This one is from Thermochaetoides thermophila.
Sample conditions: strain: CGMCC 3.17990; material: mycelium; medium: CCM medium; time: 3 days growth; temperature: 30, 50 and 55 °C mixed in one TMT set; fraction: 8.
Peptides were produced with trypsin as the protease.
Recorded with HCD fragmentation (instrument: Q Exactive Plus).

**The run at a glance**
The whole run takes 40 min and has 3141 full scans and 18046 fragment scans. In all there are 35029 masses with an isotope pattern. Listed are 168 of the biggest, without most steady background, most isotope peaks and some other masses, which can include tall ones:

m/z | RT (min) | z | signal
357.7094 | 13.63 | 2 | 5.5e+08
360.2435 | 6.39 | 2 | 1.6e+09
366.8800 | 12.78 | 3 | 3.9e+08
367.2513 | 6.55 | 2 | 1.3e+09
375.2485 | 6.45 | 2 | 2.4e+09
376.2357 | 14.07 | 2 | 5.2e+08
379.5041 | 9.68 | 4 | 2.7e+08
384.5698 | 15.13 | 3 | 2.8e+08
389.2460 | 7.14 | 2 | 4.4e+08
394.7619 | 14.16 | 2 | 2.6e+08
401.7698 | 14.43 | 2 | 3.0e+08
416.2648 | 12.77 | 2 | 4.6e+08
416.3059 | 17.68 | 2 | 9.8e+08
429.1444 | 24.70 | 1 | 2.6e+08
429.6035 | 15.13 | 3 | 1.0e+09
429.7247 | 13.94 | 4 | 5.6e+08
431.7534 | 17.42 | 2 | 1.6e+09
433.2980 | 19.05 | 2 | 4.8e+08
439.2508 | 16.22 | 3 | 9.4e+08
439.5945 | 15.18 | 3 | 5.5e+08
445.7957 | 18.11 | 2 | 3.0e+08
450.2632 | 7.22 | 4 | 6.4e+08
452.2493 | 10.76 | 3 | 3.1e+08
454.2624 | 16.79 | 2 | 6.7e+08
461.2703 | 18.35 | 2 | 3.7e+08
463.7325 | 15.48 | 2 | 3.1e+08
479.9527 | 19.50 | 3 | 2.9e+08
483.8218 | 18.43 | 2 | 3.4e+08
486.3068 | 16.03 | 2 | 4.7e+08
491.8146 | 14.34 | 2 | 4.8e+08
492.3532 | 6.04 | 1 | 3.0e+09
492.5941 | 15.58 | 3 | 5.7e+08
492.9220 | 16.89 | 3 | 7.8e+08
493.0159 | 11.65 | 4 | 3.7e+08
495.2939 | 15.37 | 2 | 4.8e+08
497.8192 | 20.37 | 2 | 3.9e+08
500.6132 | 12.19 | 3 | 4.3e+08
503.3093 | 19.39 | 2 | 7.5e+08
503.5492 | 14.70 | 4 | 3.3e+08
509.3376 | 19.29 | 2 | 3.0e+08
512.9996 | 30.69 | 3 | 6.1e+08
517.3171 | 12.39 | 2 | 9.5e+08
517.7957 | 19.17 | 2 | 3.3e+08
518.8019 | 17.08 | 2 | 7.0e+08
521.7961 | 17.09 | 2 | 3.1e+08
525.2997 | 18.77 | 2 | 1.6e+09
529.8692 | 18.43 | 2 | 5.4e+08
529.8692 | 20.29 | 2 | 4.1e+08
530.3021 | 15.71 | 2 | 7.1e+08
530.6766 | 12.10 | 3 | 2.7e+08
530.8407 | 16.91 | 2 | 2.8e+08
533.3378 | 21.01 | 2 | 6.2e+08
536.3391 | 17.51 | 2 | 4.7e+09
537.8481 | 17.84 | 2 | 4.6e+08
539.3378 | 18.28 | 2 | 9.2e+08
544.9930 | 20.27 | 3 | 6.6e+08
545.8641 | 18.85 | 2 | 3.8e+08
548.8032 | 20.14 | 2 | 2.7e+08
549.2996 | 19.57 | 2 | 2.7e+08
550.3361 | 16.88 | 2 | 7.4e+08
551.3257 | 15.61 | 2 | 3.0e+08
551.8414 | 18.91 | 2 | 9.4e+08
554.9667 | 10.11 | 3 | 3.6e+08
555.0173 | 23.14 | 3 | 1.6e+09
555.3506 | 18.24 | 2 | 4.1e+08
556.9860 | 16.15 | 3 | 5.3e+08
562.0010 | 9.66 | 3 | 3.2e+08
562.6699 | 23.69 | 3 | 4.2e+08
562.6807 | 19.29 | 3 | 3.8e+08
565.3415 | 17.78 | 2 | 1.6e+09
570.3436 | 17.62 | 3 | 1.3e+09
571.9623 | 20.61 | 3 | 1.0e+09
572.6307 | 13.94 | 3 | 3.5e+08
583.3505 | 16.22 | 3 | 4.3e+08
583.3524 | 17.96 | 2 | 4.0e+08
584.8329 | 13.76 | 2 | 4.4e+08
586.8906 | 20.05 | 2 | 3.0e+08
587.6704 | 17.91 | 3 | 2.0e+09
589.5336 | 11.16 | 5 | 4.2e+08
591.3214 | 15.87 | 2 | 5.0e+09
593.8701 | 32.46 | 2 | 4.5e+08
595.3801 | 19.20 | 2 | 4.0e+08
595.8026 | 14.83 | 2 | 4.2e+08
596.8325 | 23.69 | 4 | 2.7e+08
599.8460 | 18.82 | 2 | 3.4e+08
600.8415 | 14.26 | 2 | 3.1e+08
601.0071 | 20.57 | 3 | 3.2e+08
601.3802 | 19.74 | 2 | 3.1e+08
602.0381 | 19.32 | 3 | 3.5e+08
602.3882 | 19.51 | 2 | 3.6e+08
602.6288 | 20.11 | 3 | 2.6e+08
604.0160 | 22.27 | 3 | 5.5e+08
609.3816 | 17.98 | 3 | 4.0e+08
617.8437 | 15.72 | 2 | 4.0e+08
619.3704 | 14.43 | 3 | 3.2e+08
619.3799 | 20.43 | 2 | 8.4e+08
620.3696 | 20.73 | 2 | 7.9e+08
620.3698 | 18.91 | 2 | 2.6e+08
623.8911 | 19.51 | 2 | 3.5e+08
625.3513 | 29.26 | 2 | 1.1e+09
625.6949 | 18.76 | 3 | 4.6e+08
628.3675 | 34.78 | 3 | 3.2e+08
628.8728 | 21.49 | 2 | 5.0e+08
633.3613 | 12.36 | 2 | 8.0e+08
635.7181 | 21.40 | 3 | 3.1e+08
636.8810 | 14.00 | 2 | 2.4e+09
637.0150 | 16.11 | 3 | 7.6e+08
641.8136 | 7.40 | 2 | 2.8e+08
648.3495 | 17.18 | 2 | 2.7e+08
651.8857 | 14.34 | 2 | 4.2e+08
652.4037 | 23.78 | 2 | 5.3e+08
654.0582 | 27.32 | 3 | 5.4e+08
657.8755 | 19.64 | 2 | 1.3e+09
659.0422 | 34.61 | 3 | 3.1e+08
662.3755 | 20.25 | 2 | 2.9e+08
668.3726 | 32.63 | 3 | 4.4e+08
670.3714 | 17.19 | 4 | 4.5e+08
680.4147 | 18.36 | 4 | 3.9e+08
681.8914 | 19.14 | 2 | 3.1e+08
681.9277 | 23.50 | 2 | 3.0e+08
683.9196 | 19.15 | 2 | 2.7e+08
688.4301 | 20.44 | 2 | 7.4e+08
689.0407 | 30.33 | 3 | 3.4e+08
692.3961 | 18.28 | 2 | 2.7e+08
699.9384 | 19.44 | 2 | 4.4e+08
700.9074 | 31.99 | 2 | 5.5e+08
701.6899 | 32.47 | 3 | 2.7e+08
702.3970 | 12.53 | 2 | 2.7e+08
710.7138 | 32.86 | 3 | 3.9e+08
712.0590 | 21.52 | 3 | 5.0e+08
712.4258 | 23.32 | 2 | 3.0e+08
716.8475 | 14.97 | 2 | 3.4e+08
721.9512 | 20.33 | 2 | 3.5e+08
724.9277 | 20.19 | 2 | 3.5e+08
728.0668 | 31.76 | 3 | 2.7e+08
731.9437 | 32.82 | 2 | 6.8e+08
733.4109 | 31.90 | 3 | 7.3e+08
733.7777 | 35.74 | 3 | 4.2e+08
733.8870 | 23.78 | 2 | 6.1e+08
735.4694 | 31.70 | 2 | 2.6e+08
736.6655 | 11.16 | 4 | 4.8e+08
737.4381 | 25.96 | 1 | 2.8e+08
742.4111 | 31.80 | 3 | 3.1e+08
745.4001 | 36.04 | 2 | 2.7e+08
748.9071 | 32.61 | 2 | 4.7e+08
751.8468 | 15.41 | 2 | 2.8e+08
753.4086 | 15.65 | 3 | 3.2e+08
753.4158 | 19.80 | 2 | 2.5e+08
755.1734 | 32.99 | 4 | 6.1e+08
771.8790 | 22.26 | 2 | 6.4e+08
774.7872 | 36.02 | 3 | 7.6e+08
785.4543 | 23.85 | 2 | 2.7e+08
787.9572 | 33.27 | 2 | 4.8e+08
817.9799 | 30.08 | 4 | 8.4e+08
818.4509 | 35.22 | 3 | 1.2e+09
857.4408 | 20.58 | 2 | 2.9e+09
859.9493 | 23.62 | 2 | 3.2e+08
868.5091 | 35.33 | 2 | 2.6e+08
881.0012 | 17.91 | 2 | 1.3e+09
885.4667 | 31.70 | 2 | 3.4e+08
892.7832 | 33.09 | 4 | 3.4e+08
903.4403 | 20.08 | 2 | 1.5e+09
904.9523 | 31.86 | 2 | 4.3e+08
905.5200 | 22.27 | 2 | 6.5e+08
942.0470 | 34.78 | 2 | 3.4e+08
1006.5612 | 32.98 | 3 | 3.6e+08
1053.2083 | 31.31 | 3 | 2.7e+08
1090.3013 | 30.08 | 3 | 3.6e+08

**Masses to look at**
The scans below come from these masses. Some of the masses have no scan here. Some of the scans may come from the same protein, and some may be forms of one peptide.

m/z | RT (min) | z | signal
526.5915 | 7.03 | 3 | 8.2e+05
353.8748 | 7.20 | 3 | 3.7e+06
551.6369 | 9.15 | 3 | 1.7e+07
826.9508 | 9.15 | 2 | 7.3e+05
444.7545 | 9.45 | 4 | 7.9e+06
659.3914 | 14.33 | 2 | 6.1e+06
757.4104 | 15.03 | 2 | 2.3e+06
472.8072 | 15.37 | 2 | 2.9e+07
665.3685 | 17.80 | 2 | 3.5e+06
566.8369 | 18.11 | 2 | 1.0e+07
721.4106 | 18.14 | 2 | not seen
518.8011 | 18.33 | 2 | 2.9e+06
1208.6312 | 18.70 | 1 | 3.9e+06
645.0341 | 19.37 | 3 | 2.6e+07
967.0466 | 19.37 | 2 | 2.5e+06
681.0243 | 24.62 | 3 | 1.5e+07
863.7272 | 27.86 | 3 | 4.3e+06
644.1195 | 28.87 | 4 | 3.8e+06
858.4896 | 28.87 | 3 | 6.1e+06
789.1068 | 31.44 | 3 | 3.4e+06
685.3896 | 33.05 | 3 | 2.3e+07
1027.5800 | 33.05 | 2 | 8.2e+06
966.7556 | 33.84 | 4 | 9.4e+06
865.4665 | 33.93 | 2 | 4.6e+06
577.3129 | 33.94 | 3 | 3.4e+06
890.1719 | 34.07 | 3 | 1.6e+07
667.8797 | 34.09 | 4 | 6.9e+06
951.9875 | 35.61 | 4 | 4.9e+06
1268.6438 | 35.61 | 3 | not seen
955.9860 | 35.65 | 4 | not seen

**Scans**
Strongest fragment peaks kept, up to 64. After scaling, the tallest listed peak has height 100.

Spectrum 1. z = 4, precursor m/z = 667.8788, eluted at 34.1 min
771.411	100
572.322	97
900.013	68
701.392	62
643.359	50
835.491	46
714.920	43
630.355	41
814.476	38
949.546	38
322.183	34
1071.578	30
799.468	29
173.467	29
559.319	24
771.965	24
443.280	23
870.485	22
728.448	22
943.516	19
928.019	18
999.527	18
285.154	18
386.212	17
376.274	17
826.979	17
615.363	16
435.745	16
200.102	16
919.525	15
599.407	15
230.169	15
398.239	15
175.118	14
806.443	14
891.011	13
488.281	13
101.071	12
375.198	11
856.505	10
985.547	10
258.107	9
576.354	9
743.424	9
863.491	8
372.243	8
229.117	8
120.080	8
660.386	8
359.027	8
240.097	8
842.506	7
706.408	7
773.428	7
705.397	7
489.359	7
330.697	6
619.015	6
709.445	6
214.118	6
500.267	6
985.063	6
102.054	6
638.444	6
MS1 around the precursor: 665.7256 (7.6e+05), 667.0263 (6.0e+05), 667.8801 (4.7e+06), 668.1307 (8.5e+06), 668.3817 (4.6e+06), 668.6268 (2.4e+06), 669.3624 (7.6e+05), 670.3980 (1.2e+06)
Peak annotations:
y1 +R: 175.118
y3 +AE: 375.198
y4 +I: 488.281
y5 +A: 559.319
y6 +A: 630.355
y7 +A: 701.392
y8 +L: 814.476
y9 +E: 943.516
y10 +Q: 1071.578
y11²⁺ +K[TMT6plex]: 714.920
y13²⁺ +QL: 835.491
y14²⁺ +E: 900.013
y15²⁺ +V: 949.546
b2 +[TMT6plex]-AA: 372.243
b3 +A: 443.280
b4 +E: 572.322
b5 +A: 643.359
b6 +Q: 771.411
b7 +V: 870.485
b8 +E: 999.527
b11²⁺ +QLK[TMT6plex]: 799.468
b12²⁺ +Q: 863.491
b13²⁺ +E: 928.019
y11-NH3²⁺: 706.408
y13-NH3²⁺: 826.979
y14-H2O²⁺: 891.011
a5: 615.363
a6: 743.424
int. AQ: 200.102
int. AAA: 214.118
int. VE: 229.117
int. EQ-H2O: 240.097
int. EQ: 258.107
int. QLK[TMT6plex]: 599.407
int. EQLK[TMT6plex]: 728.448
Imm-Q: 101.071
Imm-E: 102.054
cleaved tag: 230.169
Best hit: [TMT6plex]-AAAEAQVEQLK[TMT6plex]QELAAAIAER - secure

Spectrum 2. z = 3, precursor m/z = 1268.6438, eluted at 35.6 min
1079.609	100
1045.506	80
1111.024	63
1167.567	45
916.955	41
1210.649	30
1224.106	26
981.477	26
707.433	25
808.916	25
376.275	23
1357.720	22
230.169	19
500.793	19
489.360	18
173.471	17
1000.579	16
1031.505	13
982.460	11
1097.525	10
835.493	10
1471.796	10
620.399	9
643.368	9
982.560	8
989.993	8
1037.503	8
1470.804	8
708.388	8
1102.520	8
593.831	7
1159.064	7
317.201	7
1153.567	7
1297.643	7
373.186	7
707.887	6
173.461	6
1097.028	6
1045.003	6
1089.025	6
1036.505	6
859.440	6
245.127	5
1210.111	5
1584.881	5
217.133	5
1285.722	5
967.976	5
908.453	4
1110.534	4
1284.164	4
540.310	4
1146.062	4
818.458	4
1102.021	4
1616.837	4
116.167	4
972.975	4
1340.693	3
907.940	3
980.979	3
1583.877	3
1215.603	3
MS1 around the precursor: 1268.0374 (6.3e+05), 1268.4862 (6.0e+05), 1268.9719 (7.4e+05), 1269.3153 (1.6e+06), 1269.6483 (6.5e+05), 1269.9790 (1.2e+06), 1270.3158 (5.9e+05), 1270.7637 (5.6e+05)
Peak annotations:
y1 +K[TMT6plex]: 376.275
y2 +L: 489.360
y3 +M: 620.399
y4 +S: 707.433
y5 +Q: 835.493
y6 +F: 982.560
y7 +P: 1079.609
y7²⁺: 540.310
y8 +M: 1210.649
y9 +F: 1357.720
y10 +L: 1470.804
y11 +L: 1583.877
b1 +[TMT6plex]-S: 317.201
b5: 1000.579
b5²⁺: 500.793
b6²⁺ +W: 593.831
b7 +V: 1285.722
b7²⁺: 643.368
b8²⁺ +E: 707.887
b10 +SD: 1616.837
b10²⁺: 808.916
b11²⁺ +T: 859.440
b12²⁺ +D: 916.955
b13²⁺ +E: 981.477
b14²⁺ +Q: 1045.506
b15²⁺ +M: 1111.024
b16²⁺ +L: 1167.567
b17²⁺ +L: 1224.106
b18²⁺ +F: 1297.643
y5-NH3: 818.458
y9-NH3: 1340.693
b12-H2O²⁺: 907.940
b14-H2O²⁺: 1036.505
b15-H2O²⁺: 1102.021
b15-NH3²⁺: 1102.520
b16-NH3²⁺: 1159.064
b17-NH3²⁺: 1215.603
int. PF-CO: 217.133
int. PF: 245.127
int. PFQ: 373.186
cleaved tag: 230.169
b8²⁺ iso1: 708.388
y10 iso1: 1471.796
y11 iso1: 1584.881
Best hit: [TMT6plex]-SPNK[TMT6plex]DWVESDTDEQMLLFMPFQSMLK[TMT6plex] - secure

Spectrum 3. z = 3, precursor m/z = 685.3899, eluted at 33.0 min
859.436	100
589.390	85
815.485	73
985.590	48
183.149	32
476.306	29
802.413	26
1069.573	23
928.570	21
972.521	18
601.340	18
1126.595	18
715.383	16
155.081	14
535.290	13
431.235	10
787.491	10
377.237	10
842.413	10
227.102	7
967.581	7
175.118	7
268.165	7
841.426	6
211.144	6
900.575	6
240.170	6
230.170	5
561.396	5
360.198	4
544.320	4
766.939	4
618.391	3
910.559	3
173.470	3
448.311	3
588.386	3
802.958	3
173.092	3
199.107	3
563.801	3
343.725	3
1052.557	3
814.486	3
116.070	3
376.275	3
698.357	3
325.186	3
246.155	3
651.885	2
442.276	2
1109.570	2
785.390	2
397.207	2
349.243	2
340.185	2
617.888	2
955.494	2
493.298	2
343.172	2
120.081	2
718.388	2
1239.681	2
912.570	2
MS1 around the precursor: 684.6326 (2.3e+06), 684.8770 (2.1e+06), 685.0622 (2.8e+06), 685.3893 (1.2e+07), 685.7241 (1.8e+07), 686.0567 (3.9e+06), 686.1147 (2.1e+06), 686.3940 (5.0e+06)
Peak annotations:
y1 +R: 175.118
y2 +A: 246.155
y3 +N: 360.198
y4 +A: 431.235
y5 +L: 544.320
y6 +G: 601.340
y7 +N: 715.383
y8 +S: 802.413
y9 +G: 859.436
y10 +I: 972.521
y11 +P: 1069.573
y11²⁺: 535.290
y12 +G: 1126.595
y12²⁺: 563.801
y13 +L: 1239.681
b1 +[TMT6plex]-F: 377.237
b2 +V: 476.306
b3 +L: 589.390
b5 +PE: 815.485
b6 +L: 928.570
b7 +G: 985.590
y3-NH3: 343.172
y7-NH3: 698.357
y8-NH3: 785.390
y9-H2O: 841.426
y9-NH3: 842.413
y10-NH3: 955.494
y12-NH3: 1109.570
b6-H2O: 910.559
b7-H2O: 967.581
a1: 349.243
a2: 448.311
a3: 561.396
a5: 787.491
a6: 900.575
int. GP: 155.081
int. LP-CO: 183.149
int. PE-CO: 199.107
int. LP: 211.144
int. PE: 227.102
int. LGP: 268.165
int. GPIG: 325.186
int. LPE: 340.185
int. PELG: 397.207
Imm-F: 120.081
cleaved tag: 230.170
Best hit: [TMT6plex]-FVLPELGPIGSNGLANAR - secure

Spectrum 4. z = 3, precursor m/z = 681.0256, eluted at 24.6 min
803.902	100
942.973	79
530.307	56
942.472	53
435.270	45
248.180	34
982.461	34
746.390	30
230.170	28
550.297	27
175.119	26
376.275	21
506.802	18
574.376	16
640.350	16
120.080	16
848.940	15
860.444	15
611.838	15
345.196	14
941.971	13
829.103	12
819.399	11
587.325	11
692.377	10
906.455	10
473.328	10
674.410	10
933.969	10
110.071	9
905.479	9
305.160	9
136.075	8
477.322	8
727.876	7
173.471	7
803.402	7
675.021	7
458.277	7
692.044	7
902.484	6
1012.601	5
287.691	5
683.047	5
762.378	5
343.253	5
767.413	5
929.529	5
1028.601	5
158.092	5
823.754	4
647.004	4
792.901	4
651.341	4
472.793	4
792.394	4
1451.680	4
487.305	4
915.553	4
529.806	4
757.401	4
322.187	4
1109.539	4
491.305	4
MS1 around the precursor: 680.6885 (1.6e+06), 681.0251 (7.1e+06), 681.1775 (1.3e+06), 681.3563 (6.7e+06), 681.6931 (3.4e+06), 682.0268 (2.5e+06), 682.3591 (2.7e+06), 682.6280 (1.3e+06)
Peak annotations:
y1 +R: 175.119
y2 +F: 322.187
y3 +I: 435.270
y4 +D: 550.297
y6 +PD: 762.378
y7 +G: 819.399
y8 +Y: 982.461
y10²⁺ +K[TMT6plex]D: 727.876
y11²⁺ +E: 792.394
y12²⁺ +L: 848.940
b1 +[TMT6plex]-D: 345.196
b2 +L: 458.277
b3 +E: 587.325
b4²⁺ +K[TMT6plex]: 472.793
b5²⁺ +D: 530.307
b6²⁺ +Y: 611.838
b7²⁺ +G: 640.350
b9²⁺ +PD: 746.390
b10²⁺ +D: 803.902
b11²⁺ +I: 860.444
b12²⁺ +F: 933.969
y1-NH3: 158.092
y2-NH3: 305.160
precursor-H2O³⁺: 675.021
int. EK[TMT6plex]: 487.305
Imm-F: 120.080
Imm-Y: 136.075
cleaved tag: 230.170
y11²⁺ iso1: 792.901
Best hit: [TMT6plex]-DLEK[TMT6plex]DYGPDDIFR - secure

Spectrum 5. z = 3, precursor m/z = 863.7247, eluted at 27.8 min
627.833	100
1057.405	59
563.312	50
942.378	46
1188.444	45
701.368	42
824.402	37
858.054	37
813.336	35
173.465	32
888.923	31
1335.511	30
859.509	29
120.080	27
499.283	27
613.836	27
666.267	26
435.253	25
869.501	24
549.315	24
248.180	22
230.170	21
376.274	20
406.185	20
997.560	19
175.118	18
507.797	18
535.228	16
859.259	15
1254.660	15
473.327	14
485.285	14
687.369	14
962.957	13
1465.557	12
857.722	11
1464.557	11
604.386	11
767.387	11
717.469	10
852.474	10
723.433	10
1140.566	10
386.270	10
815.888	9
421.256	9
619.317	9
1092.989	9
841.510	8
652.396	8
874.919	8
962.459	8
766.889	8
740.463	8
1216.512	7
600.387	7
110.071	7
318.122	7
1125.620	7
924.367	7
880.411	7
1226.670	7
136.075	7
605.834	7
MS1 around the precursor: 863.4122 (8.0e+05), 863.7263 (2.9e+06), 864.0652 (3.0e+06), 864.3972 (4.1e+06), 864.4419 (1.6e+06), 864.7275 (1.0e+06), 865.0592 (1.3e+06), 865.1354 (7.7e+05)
Peak annotations:
y1 +R: 175.118
y3 +AC[Carbamidomethyl]: 406.185
y4 +E: 535.228
y5 +M: 666.267
y6 +F: 813.336
y7 +E: 942.378
y8 +D: 1057.405
y9 +M: 1188.444
y10 +F: 1335.511
y11 +E: 1464.557
b1 +[TMT6plex]-R: 386.270
b5: 740.463
b6 +E: 869.501
b6²⁺: 435.253
b7 +Q: 997.560
b7²⁺: 499.283
b8 +Q: 1125.620
b8²⁺: 563.312
b9 +E: 1254.660
b9²⁺: 627.833
b10²⁺ +F: 701.368
b11²⁺ +M: 766.889
b12²⁺ +D: 824.402
b13²⁺ +E: 888.923
b14²⁺ +F: 962.459
y2-NH3: 318.122
y7-H2O: 924.367
b4-NH3: 652.396
b5-NH3: 723.433
b6-NH3: 852.474
b9-NH3²⁺: 619.317
b12-NH3²⁺: 815.888
b13-NH3²⁺: 880.411
a6: 841.510
a9: 1226.670
precursor-H2O³⁺: 857.722
precursor-NH3³⁺: 858.054
Imm-F: 120.080
cleaved tag: 230.170
b11²⁺ iso1: 767.387
b14²⁺ iso1: 962.957
y11 iso1: 1465.557
Best hit: [TMT6plex]-RPSVAEQQEFMDEFMEAC[Carbamidomethyl]R - secure

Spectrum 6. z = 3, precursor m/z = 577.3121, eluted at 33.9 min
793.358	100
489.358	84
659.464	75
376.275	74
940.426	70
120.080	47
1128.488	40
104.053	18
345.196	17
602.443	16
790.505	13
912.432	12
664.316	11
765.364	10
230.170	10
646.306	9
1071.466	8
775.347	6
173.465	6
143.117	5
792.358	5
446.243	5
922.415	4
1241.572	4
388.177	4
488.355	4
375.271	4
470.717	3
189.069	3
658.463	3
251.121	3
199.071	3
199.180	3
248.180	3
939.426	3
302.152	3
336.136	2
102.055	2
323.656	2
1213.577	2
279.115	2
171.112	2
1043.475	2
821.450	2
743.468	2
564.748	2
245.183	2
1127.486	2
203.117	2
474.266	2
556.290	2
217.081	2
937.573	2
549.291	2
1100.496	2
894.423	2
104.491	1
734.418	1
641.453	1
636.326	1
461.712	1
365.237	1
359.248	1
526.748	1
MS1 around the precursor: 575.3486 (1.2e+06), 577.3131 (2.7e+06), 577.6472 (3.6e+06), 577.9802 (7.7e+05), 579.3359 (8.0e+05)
Peak annotations:
y1 +K[TMT6plex]: 376.275
y2 +I: 489.358
y2²⁺: 245.183
y3 +L: 602.443
y4 +G: 659.464
y5 +M: 790.505
y6 +F: 937.573
b1 +[TMT6plex]-N[Deamidated]: 345.196
b2 +T: 446.243
b4 +MS: 664.316
b5 +E: 793.358
b6 +F: 940.426
b7 +M: 1071.466
b8 +G: 1128.488
b9 +L: 1241.572
y1-NH3: 359.248
y4-H2O: 641.453
b4-H2O: 646.306
b5-H2O: 775.347
b6-H2O: 922.415
a3: 549.291
a4: 636.326
a5: 765.364
a6: 912.432
a7: 1043.475
a8: 1100.496
a9: 1213.577
int. GL-CO: 143.117
int. GL: 171.112
int. MG: 189.069
int. SE-H2O: 199.071
int. SE: 217.081
int. FM-CO: 251.121
int. FM: 279.115
int. MGL: 302.152
int. FMG: 336.136
Imm-E: 102.055
Imm-M: 104.053
Imm-F: 120.080
cleaved tag: 230.170
Best hit: [TMT6plex]-N[Deamidated]TMSEFMGLIK[TMT6plex] - secure

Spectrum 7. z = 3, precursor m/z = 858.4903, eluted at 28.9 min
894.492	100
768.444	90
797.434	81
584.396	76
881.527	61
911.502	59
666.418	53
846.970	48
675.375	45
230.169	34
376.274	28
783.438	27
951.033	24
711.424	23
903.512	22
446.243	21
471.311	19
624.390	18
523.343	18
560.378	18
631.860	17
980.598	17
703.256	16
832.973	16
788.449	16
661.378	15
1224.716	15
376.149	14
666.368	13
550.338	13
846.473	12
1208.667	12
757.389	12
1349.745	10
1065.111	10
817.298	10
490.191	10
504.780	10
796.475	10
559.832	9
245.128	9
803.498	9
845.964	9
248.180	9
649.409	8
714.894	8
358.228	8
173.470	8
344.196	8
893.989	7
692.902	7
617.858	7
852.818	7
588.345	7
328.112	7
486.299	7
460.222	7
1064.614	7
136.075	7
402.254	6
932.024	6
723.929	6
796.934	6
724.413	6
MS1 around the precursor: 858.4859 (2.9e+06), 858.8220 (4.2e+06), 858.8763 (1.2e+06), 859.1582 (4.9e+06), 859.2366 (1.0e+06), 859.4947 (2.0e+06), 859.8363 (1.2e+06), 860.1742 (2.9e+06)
Peak annotations:
y1 +K[TMT6plex]: 376.274
y2 +F: 523.343
y3 +T: 624.390
y4 +S: 711.424
y5 +G: 768.444
y6 +L: 881.527
y7 +V: 980.598
y9 +PF: 1224.716
y16²⁺: 1064.614
b2 +[TMT6plex]-TD: 446.243
b3 +K[TMT6plex]: 803.498
b3²⁺: 402.254
b5²⁺ +PA: 486.299
b6²⁺ +F: 559.832
b7²⁺ +G: 588.345
b8²⁺ +S: 631.860
b9 +S: 1349.745
b9²⁺: 675.375
b11²⁺ +PF: 797.434
b12²⁺ +V: 846.970
b13²⁺ +L: 903.512
b14²⁺ +G: 932.024
b9-H2O²⁺: 666.368
b10-H2O²⁺: 714.894
precursor-NH3³⁺: 852.818
int. PF: 245.128
int. PFV: 344.196
cleaved tag: 230.169
y16²⁺ iso1: 1065.111
Best hit: [TMT6plex]-TDK[TMT6plex]PAFGSSPFVLGSTFK[TMT6plex] - secure

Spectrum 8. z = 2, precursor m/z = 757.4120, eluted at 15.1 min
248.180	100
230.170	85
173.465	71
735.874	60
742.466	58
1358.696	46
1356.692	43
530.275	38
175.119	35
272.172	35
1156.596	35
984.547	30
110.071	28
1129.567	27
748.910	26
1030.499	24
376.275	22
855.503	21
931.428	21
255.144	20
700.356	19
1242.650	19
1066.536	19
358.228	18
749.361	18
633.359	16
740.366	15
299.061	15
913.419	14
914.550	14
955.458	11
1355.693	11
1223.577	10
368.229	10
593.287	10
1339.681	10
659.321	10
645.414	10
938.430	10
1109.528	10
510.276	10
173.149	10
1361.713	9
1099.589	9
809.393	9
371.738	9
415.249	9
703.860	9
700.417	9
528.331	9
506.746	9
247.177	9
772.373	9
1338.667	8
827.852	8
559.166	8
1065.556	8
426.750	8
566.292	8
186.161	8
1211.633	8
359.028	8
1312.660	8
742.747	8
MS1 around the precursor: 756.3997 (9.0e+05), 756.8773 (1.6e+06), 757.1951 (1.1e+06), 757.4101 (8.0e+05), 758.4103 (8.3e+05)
Peak annotations:
y1 +R: 175.119
y2 +P: 272.172
y9: 855.503
y10 +E: 984.547
y12 +GD: 1156.596
b1 +[TMT6plex]-Q: 358.228
b2 +G: 415.249
b3 +D: 530.275
b4 +E: 659.321
b8: 931.428
b9 +V: 1030.499
b10 +V: 1129.567
b11 +L: 1242.650
y2-NH3: 255.144
y3-NH3: 368.229
b8-H2O: 913.419
cleaved tag: 230.170
Best hit: [TMT6plex]-QGDEGGGTVVLPR - secure

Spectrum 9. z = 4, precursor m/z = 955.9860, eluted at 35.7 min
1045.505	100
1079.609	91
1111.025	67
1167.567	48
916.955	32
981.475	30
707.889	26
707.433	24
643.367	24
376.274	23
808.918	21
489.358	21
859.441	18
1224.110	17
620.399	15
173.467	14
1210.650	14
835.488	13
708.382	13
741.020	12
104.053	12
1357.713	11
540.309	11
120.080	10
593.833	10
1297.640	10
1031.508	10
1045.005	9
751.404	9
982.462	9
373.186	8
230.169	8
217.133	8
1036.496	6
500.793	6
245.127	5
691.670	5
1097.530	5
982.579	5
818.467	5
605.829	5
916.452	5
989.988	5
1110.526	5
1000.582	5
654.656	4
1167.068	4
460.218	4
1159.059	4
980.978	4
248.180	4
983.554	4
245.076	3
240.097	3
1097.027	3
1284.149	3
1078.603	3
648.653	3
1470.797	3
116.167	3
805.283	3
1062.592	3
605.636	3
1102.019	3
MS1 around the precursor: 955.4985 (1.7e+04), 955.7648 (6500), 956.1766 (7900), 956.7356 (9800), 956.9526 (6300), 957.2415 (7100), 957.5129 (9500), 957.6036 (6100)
Peak annotations:
y1 +K[TMT6plex]: 376.274
y2 +L: 489.358
y3 +M: 620.399
y4 +S: 707.433
y5 +Q: 835.488
y7 +PF: 1079.609
y7²⁺: 540.309
b5: 1000.582
b5²⁺: 500.793
b6²⁺ +W: 593.833
b7²⁺ +V: 643.367
b8²⁺ +E: 707.889
b9²⁺ +S: 751.404
b10²⁺ +D: 808.918
b11²⁺ +T: 859.441
b12²⁺ +D: 916.955
b13²⁺ +E: 981.475
b14²⁺ +Q: 1045.505
b15²⁺ +M: 1111.025
b16²⁺ +L: 1167.567
b17²⁺ +L: 1224.110
b18²⁺ +F: 1297.640
y5-NH3: 818.467
y7-NH3: 1062.592
b5-NH3: 983.554
b14-H2O²⁺: 1036.496
b15-H2O²⁺: 1102.019
b16-NH3²⁺: 1159.059
int. PF-CO: 217.133
int. DE: 245.076
int. PF: 245.127
int. PFQ: 373.186
int. PFQS: 460.218
Imm-M: 104.053
Imm-F: 120.080
cleaved tag: 230.169
Best hit: [TMT6plex]-SPNK[TMT6plex]DWVESDTDEQMLLFM[Oxidation]PFQSMLK[TMT6plex] as its M+1 isotope - uncertain; or [TMT6plex]-SPNK[TMT6plex]DWVESDTDEQM[Oxidation]LLFMPFQSMLK[TMT6plex] as its M+1 isotope - uncertain

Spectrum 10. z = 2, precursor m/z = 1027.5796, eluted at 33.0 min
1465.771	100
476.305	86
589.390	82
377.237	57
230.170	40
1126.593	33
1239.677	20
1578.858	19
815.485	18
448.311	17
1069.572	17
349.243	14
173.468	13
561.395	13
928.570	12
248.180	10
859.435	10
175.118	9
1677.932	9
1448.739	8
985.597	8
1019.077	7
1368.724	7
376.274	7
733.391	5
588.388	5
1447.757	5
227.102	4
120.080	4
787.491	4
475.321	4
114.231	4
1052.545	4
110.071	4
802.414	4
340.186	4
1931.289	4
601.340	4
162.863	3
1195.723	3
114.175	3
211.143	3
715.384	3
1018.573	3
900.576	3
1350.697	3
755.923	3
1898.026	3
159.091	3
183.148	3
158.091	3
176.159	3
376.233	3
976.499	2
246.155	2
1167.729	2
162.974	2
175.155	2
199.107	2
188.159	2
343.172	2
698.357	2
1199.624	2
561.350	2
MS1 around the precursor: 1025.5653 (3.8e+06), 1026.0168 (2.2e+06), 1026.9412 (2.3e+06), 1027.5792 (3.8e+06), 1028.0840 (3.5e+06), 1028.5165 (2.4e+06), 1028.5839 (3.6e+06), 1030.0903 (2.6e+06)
Same neutral mass as scan 3, in a different charge state and at about the same time. The peaks in common include scan 3's y2, y6, y7, y8, y9, y11, y12 and y13.
Peak annotations:
y1 +R: 175.118
y2 +A: 246.155
y6: 601.340
y7 +N: 715.384
y8 +S: 802.414
y9 +G: 859.435
y11 +PI: 1069.572
y12 +G: 1126.593
y13 +L: 1239.677
y14 +E: 1368.724
y15 +P: 1465.771
y15²⁺: 733.391
y16 +L: 1578.858
y17 +V: 1677.932
b1 +[TMT6plex]-F: 377.237
b2 +V: 476.305
b3 +L: 589.390
b5 +PE: 815.485
b6 +L: 928.570
b7 +G: 985.597
b9 +PI: 1195.723
y1-NH3: 158.091
y3-NH3: 343.172
y7-NH3: 698.357
y11-NH3: 1052.545
y15-H2O: 1447.757
y15-NH3: 1448.739
a1: 349.243
a2: 448.311
a3: 561.395
a5: 787.491
a6: 900.576
a9: 1167.729
precursor-H2O²⁺: 1018.573
int. LP-CO: 183.148
int. PE-CO: 199.107
int. LP: 211.143
int. PE: 227.102
int. LPE: 340.186
Imm-F: 120.080
cleaved tag: 230.170
precursor-H2O²⁺ iso1: 1019.077
Best hit: [TMT6plex]-FVLPELGPIGSNGLANAR - secure

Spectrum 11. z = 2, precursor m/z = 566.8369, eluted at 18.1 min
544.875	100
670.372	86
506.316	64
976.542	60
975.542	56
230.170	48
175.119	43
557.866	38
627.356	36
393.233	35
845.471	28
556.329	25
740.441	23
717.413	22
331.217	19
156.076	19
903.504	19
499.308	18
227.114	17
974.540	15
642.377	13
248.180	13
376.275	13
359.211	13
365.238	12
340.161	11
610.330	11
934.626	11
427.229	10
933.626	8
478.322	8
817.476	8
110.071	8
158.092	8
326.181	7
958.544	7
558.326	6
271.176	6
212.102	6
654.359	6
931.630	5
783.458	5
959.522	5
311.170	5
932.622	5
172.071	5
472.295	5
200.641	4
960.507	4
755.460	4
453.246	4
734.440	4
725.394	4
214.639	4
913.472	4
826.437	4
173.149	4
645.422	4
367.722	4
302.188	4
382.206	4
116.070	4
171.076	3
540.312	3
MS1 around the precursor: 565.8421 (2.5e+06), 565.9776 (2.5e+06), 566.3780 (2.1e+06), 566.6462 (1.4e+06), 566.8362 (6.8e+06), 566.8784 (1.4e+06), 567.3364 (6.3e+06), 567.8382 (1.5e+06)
Peak annotations:
y1 +R: 175.119
y5: 627.356
y6 +L: 740.441
b1 +[TMT6plex]-Y: 393.233
b2 +L: 506.316
b4 +PN: 717.413
b5 +Q: 845.471
y1-NH3: 158.092
y2-NH3: 271.176
y5-NH3: 610.330
a1: 365.238
a2: 478.322
a5: 817.476
precursor-NH3²⁺: 558.326
int. PNQ: 340.161
int. LPNQ: 453.246
cleaved tag: 230.170
Best hit: [TMT6plex]-YLPNQLR - secure

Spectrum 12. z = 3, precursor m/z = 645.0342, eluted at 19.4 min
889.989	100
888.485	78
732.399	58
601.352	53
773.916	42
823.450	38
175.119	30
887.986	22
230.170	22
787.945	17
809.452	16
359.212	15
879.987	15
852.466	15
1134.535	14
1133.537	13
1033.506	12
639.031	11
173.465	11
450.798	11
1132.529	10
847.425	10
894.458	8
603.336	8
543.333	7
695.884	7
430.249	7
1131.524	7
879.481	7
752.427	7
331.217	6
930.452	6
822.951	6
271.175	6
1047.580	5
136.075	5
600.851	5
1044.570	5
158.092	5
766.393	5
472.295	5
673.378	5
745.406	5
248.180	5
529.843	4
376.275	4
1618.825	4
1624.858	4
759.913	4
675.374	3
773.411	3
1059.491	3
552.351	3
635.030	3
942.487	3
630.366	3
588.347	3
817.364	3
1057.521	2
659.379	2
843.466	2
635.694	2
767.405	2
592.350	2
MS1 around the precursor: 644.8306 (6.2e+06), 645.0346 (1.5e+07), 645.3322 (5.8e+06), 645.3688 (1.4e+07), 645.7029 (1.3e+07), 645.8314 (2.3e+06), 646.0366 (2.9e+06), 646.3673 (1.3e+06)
Peak annotations:
y1 +R: 175.119
y6: 588.347
y7 +S: 675.374
y8 +G: 732.399
y9 +D: 847.425
y10 +W: 1033.506
y11²⁺ +K[TMT6plex]: 695.884
y12²⁺ +I: 752.427
y13²⁺ +A: 787.945
b1 +[TMT6plex]-E: 359.212
b2 +A: 430.249
b3 +I: 543.333
b4²⁺ +K[TMT6plex]: 450.798
b6²⁺ +WD: 601.352
b8²⁺ +GS: 673.378
b10²⁺ +SG: 745.406
b11²⁺ +G: 773.916
b12²⁺ +V: 823.450
b13²⁺ +I: 879.987
y1-NH3: 158.092
y2-NH3: 271.175
b6-H2O²⁺: 592.350
a1: 331.217
precursor-H2O³⁺: 639.031
cleaved tag: 230.170
Best hit: [TMT6plex]-EAIK[TMT6plex]WDGSSGGVIR - secure
Likely co-fragmented peptide: [TMT6plex]-ELMYQYGR (2+, m/z 644.83): b2 472.295, b3 603.336, y6 817.364, b5 894.458, y7 930.452, b6 1057.521

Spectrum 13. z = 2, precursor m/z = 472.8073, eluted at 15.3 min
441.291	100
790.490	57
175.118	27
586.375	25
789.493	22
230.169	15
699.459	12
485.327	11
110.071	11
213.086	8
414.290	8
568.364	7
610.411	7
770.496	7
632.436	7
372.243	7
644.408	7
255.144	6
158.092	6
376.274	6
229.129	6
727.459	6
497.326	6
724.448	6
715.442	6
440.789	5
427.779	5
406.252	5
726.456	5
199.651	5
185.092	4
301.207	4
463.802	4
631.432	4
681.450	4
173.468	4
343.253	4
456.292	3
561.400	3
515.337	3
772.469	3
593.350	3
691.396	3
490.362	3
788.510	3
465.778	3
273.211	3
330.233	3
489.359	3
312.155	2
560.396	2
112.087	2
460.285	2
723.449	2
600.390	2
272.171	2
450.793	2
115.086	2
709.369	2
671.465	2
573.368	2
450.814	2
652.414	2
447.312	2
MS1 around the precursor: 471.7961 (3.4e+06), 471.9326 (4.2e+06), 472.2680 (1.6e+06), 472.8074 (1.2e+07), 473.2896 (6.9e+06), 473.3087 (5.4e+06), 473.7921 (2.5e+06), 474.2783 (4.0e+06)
Peak annotations:
y1 +R: 175.118
y4 +TLA: 460.285
y5 +I: 573.368
y6 +A: 644.408
b1 +[TMT6plex]-A: 301.207
b2 +A: 372.243
b3 +I: 485.327
b4 +T: 586.375
b5 +L: 699.459
b6 +A: 770.496
y1-NH3: 158.092
y2-NH3: 229.129
b4-H2O: 568.364
b5-H2O: 681.450
a1: 273.211
a5: 671.465
precursor-H2O²⁺: 463.802
Imm-R-NH3: 112.087
cleaved tag: 230.169
Best hit: [TMT6plex]-AAITLAR - secure

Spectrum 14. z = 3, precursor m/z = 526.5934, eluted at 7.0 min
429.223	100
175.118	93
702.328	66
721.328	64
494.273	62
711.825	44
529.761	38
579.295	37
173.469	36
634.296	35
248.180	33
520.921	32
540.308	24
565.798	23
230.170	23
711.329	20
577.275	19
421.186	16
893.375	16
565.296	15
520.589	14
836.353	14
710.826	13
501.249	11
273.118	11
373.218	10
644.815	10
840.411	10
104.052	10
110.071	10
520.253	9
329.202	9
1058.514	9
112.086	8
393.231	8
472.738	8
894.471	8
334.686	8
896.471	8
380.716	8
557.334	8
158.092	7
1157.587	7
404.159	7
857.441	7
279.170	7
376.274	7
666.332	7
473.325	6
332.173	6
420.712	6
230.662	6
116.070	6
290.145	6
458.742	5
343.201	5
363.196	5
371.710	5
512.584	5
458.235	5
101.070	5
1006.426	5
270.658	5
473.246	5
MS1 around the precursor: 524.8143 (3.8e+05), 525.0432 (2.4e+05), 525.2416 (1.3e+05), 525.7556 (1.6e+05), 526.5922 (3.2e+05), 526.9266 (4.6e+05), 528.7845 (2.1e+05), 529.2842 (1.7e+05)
Peak annotations:
y1 +R: 175.118
y2 +D: 290.145
y3 +M: 421.186
y4 +V: 520.253
y5 +G: 577.275
y6 +G: 634.296
y7 +S: 721.328
y8 +D: 836.353
y9 +G: 893.375
b3 +[TMT6plex]-RGN: 557.334
b3²⁺: 279.170
b4²⁺ +Q: 343.201
b5²⁺ +G: 371.710
b6 +D: 857.441
b6²⁺: 429.223
b7²⁺ +S: 472.738
b8²⁺ +G: 501.249
b9 +G: 1058.514
b9²⁺: 529.761
b10 +V: 1157.587
b10²⁺: 579.295
b11²⁺ +M: 644.815
b12²⁺ +D: 702.328
y1-NH3: 158.092
y2-NH3: 273.118
y3-NH3: 404.159
b3-NH3: 540.308
b3-NH3²⁺: 270.658
b4-NH3²⁺: 334.686
b5-NH3²⁺: 363.196
b6-NH3: 840.411
b6-NH3²⁺: 420.712
precursor-H2O³⁺: 520.589
precursor-NH3³⁺: 520.921
Imm-Q: 101.070
Imm-M: 104.052
Imm-R-NH3: 112.086
cleaved tag: 230.170
Best hit: [TMT6plex]-RGNQGDSGGVMDR - secure

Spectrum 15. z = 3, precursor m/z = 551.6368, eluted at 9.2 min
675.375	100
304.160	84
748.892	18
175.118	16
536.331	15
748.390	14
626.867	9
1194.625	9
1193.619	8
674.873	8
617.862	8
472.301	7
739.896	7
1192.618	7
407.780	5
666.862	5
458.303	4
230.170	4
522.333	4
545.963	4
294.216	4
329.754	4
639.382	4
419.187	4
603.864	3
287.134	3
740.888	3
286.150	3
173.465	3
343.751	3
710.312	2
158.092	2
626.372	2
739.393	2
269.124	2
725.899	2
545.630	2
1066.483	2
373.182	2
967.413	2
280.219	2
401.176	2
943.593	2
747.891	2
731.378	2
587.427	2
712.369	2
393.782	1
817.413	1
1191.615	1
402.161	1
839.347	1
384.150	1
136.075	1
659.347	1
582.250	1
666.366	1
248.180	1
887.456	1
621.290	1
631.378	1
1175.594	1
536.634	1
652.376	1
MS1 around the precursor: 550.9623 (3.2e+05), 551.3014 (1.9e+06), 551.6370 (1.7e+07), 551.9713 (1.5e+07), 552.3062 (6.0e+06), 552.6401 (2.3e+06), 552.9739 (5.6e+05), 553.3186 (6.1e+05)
Peak annotations:
y1 +R: 175.118
y2 +E: 304.160
y3 +N[Deamidated]: 419.187
y4 +Y: 582.250
y5 +Q: 710.312
y6 +E: 839.347
y7 +Q: 967.413
y8 +V: 1066.483
b1 +[TMT6plex]-K[TMT6plex]: 587.427
b1²⁺: 294.216
b2²⁺ +V: 343.751
b3²⁺ +Q: 407.780
b4 +E: 943.593
b4²⁺: 472.301
b5²⁺ +Q: 536.331
b6²⁺ +Y: 617.862
b7²⁺ +N[Deamidated]: 675.375
b8²⁺ +E: 739.896
y1-NH3: 158.092
y2-H2O: 286.150
y2-NH3: 287.134
y3-H2O: 401.176
y3-NH3: 402.161
b7-H2O²⁺: 666.366
b7-NH3²⁺: 666.862
b8-NH3²⁺: 731.378
precursor-H2O³⁺: 545.630
precursor-NH3³⁺: 545.963
Imm-Y: 136.075
cleaved tag: 230.170
Best hit: [TMT6plex]-K[TMT6plex]VQEQYN[Deamidated]ER - secure

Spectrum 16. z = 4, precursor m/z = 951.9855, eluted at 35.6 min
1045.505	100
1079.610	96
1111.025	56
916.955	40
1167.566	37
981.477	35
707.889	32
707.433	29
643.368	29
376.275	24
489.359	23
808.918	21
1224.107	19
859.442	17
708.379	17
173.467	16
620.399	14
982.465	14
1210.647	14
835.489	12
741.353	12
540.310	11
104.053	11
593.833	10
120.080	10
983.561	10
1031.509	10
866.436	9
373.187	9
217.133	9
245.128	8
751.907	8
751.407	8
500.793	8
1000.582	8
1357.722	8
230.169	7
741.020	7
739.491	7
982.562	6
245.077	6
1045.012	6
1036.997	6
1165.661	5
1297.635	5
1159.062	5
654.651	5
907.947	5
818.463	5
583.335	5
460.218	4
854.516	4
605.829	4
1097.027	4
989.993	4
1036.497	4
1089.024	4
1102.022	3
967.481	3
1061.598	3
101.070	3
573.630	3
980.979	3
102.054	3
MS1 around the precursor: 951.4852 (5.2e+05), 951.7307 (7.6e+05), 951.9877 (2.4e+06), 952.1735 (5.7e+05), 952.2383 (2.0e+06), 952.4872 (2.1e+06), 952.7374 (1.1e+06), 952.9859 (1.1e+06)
Peak annotations:
y1 +K[TMT6plex]: 376.275
y2 +L: 489.359
y3 +M: 620.399
y4 +S: 707.433
y5 +Q: 835.489
y6 +F: 982.562
y7 +P: 1079.610
y7²⁺: 540.310
y8 +M: 1210.647
y8²⁺: 605.829
y9 +F: 1357.722
b5: 1000.582
b5²⁺: 500.793
b6²⁺ +W: 593.833
b7²⁺ +V: 643.368
b8²⁺ +E: 707.889
b9²⁺ +S: 751.407
b10²⁺ +D: 808.918
b11²⁺ +T: 859.442
b12²⁺ +D: 916.955
b13²⁺ +E: 981.477
b14²⁺ +Q: 1045.505
b15²⁺ +M: 1111.025
b16²⁺ +L: 1167.566
b17²⁺ +L: 1224.107
b18²⁺ +F: 1297.635
y5-NH3: 818.463
y7-H2O: 1061.598
b5-NH3: 983.561
b12-H2O²⁺: 907.947
b14-H2O²⁺: 1036.497
b14-NH3²⁺: 1036.997
b15-H2O²⁺: 1102.022
b16-NH3²⁺: 1159.062
int. PF-CO: 217.133
int. DE: 245.077
int. PF: 245.128
int. QML: 373.187
int. PFQS: 460.218
Imm-Q: 101.070
Imm-E: 102.054
Imm-M: 104.053
Imm-F: 120.080
cleaved tag: 230.169
b9²⁺ iso1: 751.907
Best hit: [TMT6plex]-SPNK[TMT6plex]DWVESDTDEQMLLFMPFQSMLK[TMT6plex] as its M+1 isotope - secure

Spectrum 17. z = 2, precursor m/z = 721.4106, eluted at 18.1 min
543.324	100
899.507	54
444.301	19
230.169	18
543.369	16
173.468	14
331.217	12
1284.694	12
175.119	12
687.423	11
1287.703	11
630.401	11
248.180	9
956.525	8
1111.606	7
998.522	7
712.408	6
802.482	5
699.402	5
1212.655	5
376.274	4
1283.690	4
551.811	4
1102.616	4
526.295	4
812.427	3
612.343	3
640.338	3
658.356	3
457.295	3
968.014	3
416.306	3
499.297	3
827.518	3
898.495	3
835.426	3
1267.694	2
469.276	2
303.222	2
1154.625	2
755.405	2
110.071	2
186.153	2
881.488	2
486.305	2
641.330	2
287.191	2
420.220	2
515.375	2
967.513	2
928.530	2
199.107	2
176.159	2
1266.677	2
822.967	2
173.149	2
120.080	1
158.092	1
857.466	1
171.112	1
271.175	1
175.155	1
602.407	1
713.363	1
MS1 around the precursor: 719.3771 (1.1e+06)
Peak annotations:
y1 +R: 175.119
y4 +PTL: 486.305
y5 +G: 543.324
y6 +N[Deamidated]: 658.356
y7 +P: 755.405
y8 +G: 812.427
y10 +VS: 998.522
y11 +L: 1111.606
b1 +[TMT6plex]-T: 331.217
b2 +L: 444.301
b3 +V: 543.369
b4 +S: 630.401
b5 +G: 687.423
b7 +PN[Deamidated]: 899.507
b8 +G: 956.525
b10 +PT: 1154.625
y1-NH3: 158.092
y2-NH3: 271.175
y4-NH3: 469.276
y5-NH3: 526.295
y6-H2O: 640.338
y6-NH3: 641.330
b7-H2O: 881.488
a1: 303.222
a2: 416.306
a3: 515.375
a4: 602.407
a8: 928.530
precursor-H2O²⁺: 712.408
int. PT-CO: 171.112
int. PT: 199.107
cleaved tag: 230.169
Best hit: [TMT6plex]-TLVSGPN[Deamidated]GPTLR - secure

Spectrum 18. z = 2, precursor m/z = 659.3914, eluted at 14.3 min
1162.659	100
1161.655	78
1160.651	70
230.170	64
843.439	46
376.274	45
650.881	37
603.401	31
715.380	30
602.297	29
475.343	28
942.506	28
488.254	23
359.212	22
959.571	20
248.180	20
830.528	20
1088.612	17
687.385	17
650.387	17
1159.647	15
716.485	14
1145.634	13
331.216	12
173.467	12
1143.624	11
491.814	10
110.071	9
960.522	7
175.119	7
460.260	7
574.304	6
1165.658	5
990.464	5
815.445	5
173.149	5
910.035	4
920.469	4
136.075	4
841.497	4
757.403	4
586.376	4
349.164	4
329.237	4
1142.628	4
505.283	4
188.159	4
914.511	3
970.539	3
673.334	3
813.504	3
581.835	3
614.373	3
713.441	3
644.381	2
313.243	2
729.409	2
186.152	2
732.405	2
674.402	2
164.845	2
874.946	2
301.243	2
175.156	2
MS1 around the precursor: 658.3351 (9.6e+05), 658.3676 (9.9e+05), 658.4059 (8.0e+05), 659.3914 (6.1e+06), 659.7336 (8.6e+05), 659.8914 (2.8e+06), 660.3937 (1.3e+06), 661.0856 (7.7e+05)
Peak annotations:
y1 +K[TMT6plex]: 376.274
y2 +V: 475.343
y3 +Q: 603.401
y4 +I: 716.485
y5 +N: 830.528
y6 +E: 959.571
b1 +[TMT6plex]-E: 359.212
b2 +E: 488.254
b3 +N: 602.297
b4 +I: 715.380
b5 +Q: 843.439
b6 +V: 942.506
y3-NH3: 586.376
y5-NH3: 813.504
a1: 331.216
a2: 460.260
a3: 574.304
a4: 687.385
a5: 815.445
a6: 914.511
precursor-H2O²⁺: 650.387
precursor-NH3²⁺: 650.881
cleaved tag: 230.170
Best hit: [TMT6plex]-EENIQVK[TMT6plex] - secure

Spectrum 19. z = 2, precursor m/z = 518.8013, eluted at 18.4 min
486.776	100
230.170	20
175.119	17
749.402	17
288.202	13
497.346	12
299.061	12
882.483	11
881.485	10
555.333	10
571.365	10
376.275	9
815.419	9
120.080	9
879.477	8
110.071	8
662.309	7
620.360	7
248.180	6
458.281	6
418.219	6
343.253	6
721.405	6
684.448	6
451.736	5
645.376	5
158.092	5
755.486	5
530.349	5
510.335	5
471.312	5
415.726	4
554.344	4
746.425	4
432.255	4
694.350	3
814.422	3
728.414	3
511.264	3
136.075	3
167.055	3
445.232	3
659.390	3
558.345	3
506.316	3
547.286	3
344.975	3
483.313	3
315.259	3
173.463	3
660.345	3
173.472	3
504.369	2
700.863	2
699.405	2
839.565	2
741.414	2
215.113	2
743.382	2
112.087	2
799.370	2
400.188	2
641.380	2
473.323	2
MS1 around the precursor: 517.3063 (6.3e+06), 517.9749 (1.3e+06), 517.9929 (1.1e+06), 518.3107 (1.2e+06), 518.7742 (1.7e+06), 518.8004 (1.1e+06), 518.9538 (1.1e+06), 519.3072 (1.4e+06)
Peak annotations:
y1 +R: 175.119
y2 +L: 288.202
y4 +SG: 432.255
y5 +D: 547.286
b5: 749.402
y1-NH3: 158.092
a5: 721.405
Imm-R-NH3: 112.087
Imm-F: 120.080
cleaved tag: 230.170
Best hit: [TMT6plex]-FIDSGLR - uncertain

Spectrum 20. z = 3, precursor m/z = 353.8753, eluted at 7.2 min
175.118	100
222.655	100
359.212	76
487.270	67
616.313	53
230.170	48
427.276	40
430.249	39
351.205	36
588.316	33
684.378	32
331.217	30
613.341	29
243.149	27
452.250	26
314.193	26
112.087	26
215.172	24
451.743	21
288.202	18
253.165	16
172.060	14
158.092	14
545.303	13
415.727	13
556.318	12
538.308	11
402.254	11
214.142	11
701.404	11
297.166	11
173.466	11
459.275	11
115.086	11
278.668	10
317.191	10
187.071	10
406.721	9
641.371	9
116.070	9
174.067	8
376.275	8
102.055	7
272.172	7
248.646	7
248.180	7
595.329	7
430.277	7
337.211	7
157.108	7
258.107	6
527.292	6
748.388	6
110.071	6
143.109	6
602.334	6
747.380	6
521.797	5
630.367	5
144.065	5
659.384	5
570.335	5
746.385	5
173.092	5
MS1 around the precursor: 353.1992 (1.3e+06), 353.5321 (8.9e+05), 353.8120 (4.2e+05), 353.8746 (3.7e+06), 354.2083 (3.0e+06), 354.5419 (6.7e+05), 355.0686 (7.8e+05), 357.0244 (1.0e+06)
Peak annotations:
y1 +R: 175.118
y2 +R: 331.217
y3²⁺ +L: 222.655
y5 +GE: 630.367
y6 +A: 701.404
y6²⁺: 351.205
b1 +[TMT6plex]-E: 359.212
b2 +A: 430.249
b3 +G: 487.270
b4 +E: 616.313
y1-H2O: 157.108
y1-NH3: 158.092
y2-NH3: 314.193
y3-NH3: 427.276
y3-NH3²⁺: 214.142
y4-NH3: 556.318
y5-NH3: 613.341
y6-NH3: 684.378
a2: 402.254
a3: 459.275
a4: 588.316
int. GE: 187.071
int. AGE: 258.107
Imm-E: 102.055
Imm-R-NH3: 112.087
cleaved tag: 230.170
Best hit: [TMT6plex]-EAGELRR - secure

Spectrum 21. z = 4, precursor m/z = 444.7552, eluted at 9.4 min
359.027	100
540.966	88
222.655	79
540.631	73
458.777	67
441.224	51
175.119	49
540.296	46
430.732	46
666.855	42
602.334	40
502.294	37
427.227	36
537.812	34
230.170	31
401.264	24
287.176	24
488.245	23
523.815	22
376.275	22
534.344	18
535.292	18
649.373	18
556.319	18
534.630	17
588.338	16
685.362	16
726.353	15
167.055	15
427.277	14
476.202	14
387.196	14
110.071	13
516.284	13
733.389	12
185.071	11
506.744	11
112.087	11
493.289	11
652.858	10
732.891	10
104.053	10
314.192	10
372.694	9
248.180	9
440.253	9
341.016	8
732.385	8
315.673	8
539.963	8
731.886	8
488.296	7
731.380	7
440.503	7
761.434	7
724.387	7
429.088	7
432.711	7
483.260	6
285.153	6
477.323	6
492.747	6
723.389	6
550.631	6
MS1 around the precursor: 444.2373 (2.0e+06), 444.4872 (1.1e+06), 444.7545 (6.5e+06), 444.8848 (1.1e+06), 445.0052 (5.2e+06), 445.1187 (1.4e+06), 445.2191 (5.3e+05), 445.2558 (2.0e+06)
Peak annotations:
y1 +R: 175.119
y3²⁺ +IR: 222.655
y4²⁺ +E: 287.176
y7²⁺ +SAE: 430.732
y8²⁺ +D: 488.245
y10²⁺ +K[TMT6plex]D: 724.387
y10³⁺: 483.260
b3²⁺ +[TMT6plex]-VK[TMT6plex]D: 401.264
b4²⁺ +D: 458.777
b5²⁺ +S: 502.294
b6²⁺ +A: 537.812
b7²⁺ +E: 602.334
b8²⁺ +E: 666.855
b10³⁺ +IR: 534.630
y2-NH3: 314.192
y3-NH3: 427.277
y4-NH3: 556.319
y5-NH3: 685.362
b5-H2O²⁺: 493.289
precursor-H2O⁴⁺: 440.253
Imm-R-NH3: 112.087
cleaved tag: 230.170
precursor-H2O⁴⁺ iso1: 440.503
Best hit: [TMT6plex]-VK[TMT6plex]DDSAEEIRR - secure

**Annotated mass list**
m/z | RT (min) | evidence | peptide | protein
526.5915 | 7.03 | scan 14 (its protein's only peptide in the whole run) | [TMT6plex]-RGNQGDSGGVMDR | Peroxisomal ATPase PEX6 (G0SCN5) (rests on one peptide)
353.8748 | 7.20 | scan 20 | [TMT6plex]-EAGELRR | Glucosidase 2 subunit beta (G0S9M2)
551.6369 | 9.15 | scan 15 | [TMT6plex]-K[TMT6plex]VQEQYN[Deamidated]ER | homogentisate 1,2-dioxygenase (G0S946)
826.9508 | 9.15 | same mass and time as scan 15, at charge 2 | [TMT6plex]-K[TMT6plex]VQEQYN[Deamidated]ER | homogentisate 1,2-dioxygenase (G0S946)
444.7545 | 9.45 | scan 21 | [TMT6plex]-VK[TMT6plex]DDSAEEIRR | MLP1
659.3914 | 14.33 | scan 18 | [TMT6plex]-EENIQVK[TMT6plex] | MLP1
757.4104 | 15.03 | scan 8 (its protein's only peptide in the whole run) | [TMT6plex]-QGDEGGGTVVLPR | Putative chromatin binding protein (G0SHI1) (rests on one peptide)
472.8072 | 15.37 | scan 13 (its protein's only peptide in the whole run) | [TMT6plex]-AAITLAR | Putative transporter protein (G0S3B3) (rests on one peptide)
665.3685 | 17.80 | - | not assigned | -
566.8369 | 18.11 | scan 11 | [TMT6plex]-YLPNQLR | homogentisate 1,2-dioxygenase (G0S946)
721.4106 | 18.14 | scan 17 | [TMT6plex]-TLVSGPN[Deamidated]GPTLR | NUP159
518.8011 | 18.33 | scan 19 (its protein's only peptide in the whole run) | [TMT6plex]-FIDSGLR (uncertain) | protein-tyrosine-phosphatase (G0S3H6), if the peptide is right (rests on one peptide)
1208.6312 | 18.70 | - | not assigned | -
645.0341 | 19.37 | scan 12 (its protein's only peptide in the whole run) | [TMT6plex]-EAIK[TMT6plex]WDGSSGGVIR | Proteasome subunit beta (G0RXR3) (rests on one peptide)
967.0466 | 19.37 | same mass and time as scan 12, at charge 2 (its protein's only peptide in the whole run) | [TMT6plex]-EAIK[TMT6plex]WDGSSGGVIR | Proteasome subunit beta (G0RXR3) (rests on one peptide)
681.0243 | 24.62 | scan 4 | [TMT6plex]-DLEK[TMT6plex]DYGPDDIFR | Glucosidase 2 subunit beta (G0S9M2)
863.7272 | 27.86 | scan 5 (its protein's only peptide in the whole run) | [TMT6plex]-RPSVAEQQEFMDEFMEAC[Carbamidomethyl]R | Malic enzyme-like protein (G0SE23) (rests on one peptide)
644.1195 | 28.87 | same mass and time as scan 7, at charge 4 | [TMT6plex]-TDK[TMT6plex]PAFGSSPFVLGSTFK[TMT6plex] | NUP159
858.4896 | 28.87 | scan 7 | [TMT6plex]-TDK[TMT6plex]PAFGSSPFVLGSTFK[TMT6plex] | NUP159
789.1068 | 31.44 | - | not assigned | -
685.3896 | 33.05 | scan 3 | [TMT6plex]-FVLPELGPIGSNGLANAR | homogentisate 1,2-dioxygenase (G0S946)
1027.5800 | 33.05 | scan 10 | [TMT6plex]-FVLPELGPIGSNGLANAR | homogentisate 1,2-dioxygenase (G0S946)
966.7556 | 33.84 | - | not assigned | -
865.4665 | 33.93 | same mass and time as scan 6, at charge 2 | [TMT6plex]-N[Deamidated]TMSEFMGLIK[TMT6plex] | homogentisate 1,2-dioxygenase (G0S946)
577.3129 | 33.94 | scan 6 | [TMT6plex]-N[Deamidated]TMSEFMGLIK[TMT6plex] | homogentisate 1,2-dioxygenase (G0S946)
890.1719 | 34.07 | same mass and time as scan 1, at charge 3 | [TMT6plex]-AAAEAQVEQLK[TMT6plex]QELAAAIAER | MLP1
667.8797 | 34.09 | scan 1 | [TMT6plex]-AAAEAQVEQLK[TMT6plex]QELAAAIAER | MLP1
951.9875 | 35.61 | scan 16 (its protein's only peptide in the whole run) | [TMT6plex]-SPNK[TMT6plex]DWVESDTDEQMLLFMPFQSMLK[TMT6plex] as its M+1 isotope | Putative thioredoxin protein (G0SHR8) (rests on one peptide)
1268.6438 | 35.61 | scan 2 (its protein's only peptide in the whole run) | [TMT6plex]-SPNK[TMT6plex]DWVESDTDEQMLLFMPFQSMLK[TMT6plex] | Putative thioredoxin protein (G0SHR8) (rests on one peptide)
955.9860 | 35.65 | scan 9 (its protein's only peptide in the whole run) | [TMT6plex]-SPNK[TMT6plex]DWVESDTDEQMLLFM[Oxidation]PFQSMLK[TMT6plex] as its M+1 isotope (site uncertain) | Putative thioredoxin protein (G0SHR8) (rests on one peptide)

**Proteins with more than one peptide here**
- Scans 1, 18 and 21: 3 peptides of Protein MLP1 homolog (MLP1, G0SA56, Chaetomium thermophilum). These scans cover residues 319-329, 904-910 and 1539-1559 of its 2085 residues.
- Scans 3, 6, 10, 11 and 15: 4 peptides of homogentisate 1,2-dioxygenase (CTHT_0044520, G0S946, Chaetomium thermophilum). These scans cover residues 104-110, 222-239, 357-367 and 441-449 of its 471 residues.
- Scans 4 and 20: 2 peptides of Glucosidase 2 subunit beta (CTHT_0046400, G0S9M2, Chaetomium thermophilum). These scans cover residues 182-188 and 420-432 of its 562 residues.
- Scans 7 and 17: 2 peptides of Nucleoporin NUP159 (NUP159, G0SBS8, Chaetomium thermophilum). These scans cover residues 192-203 and 641-658 of its 1481 residues.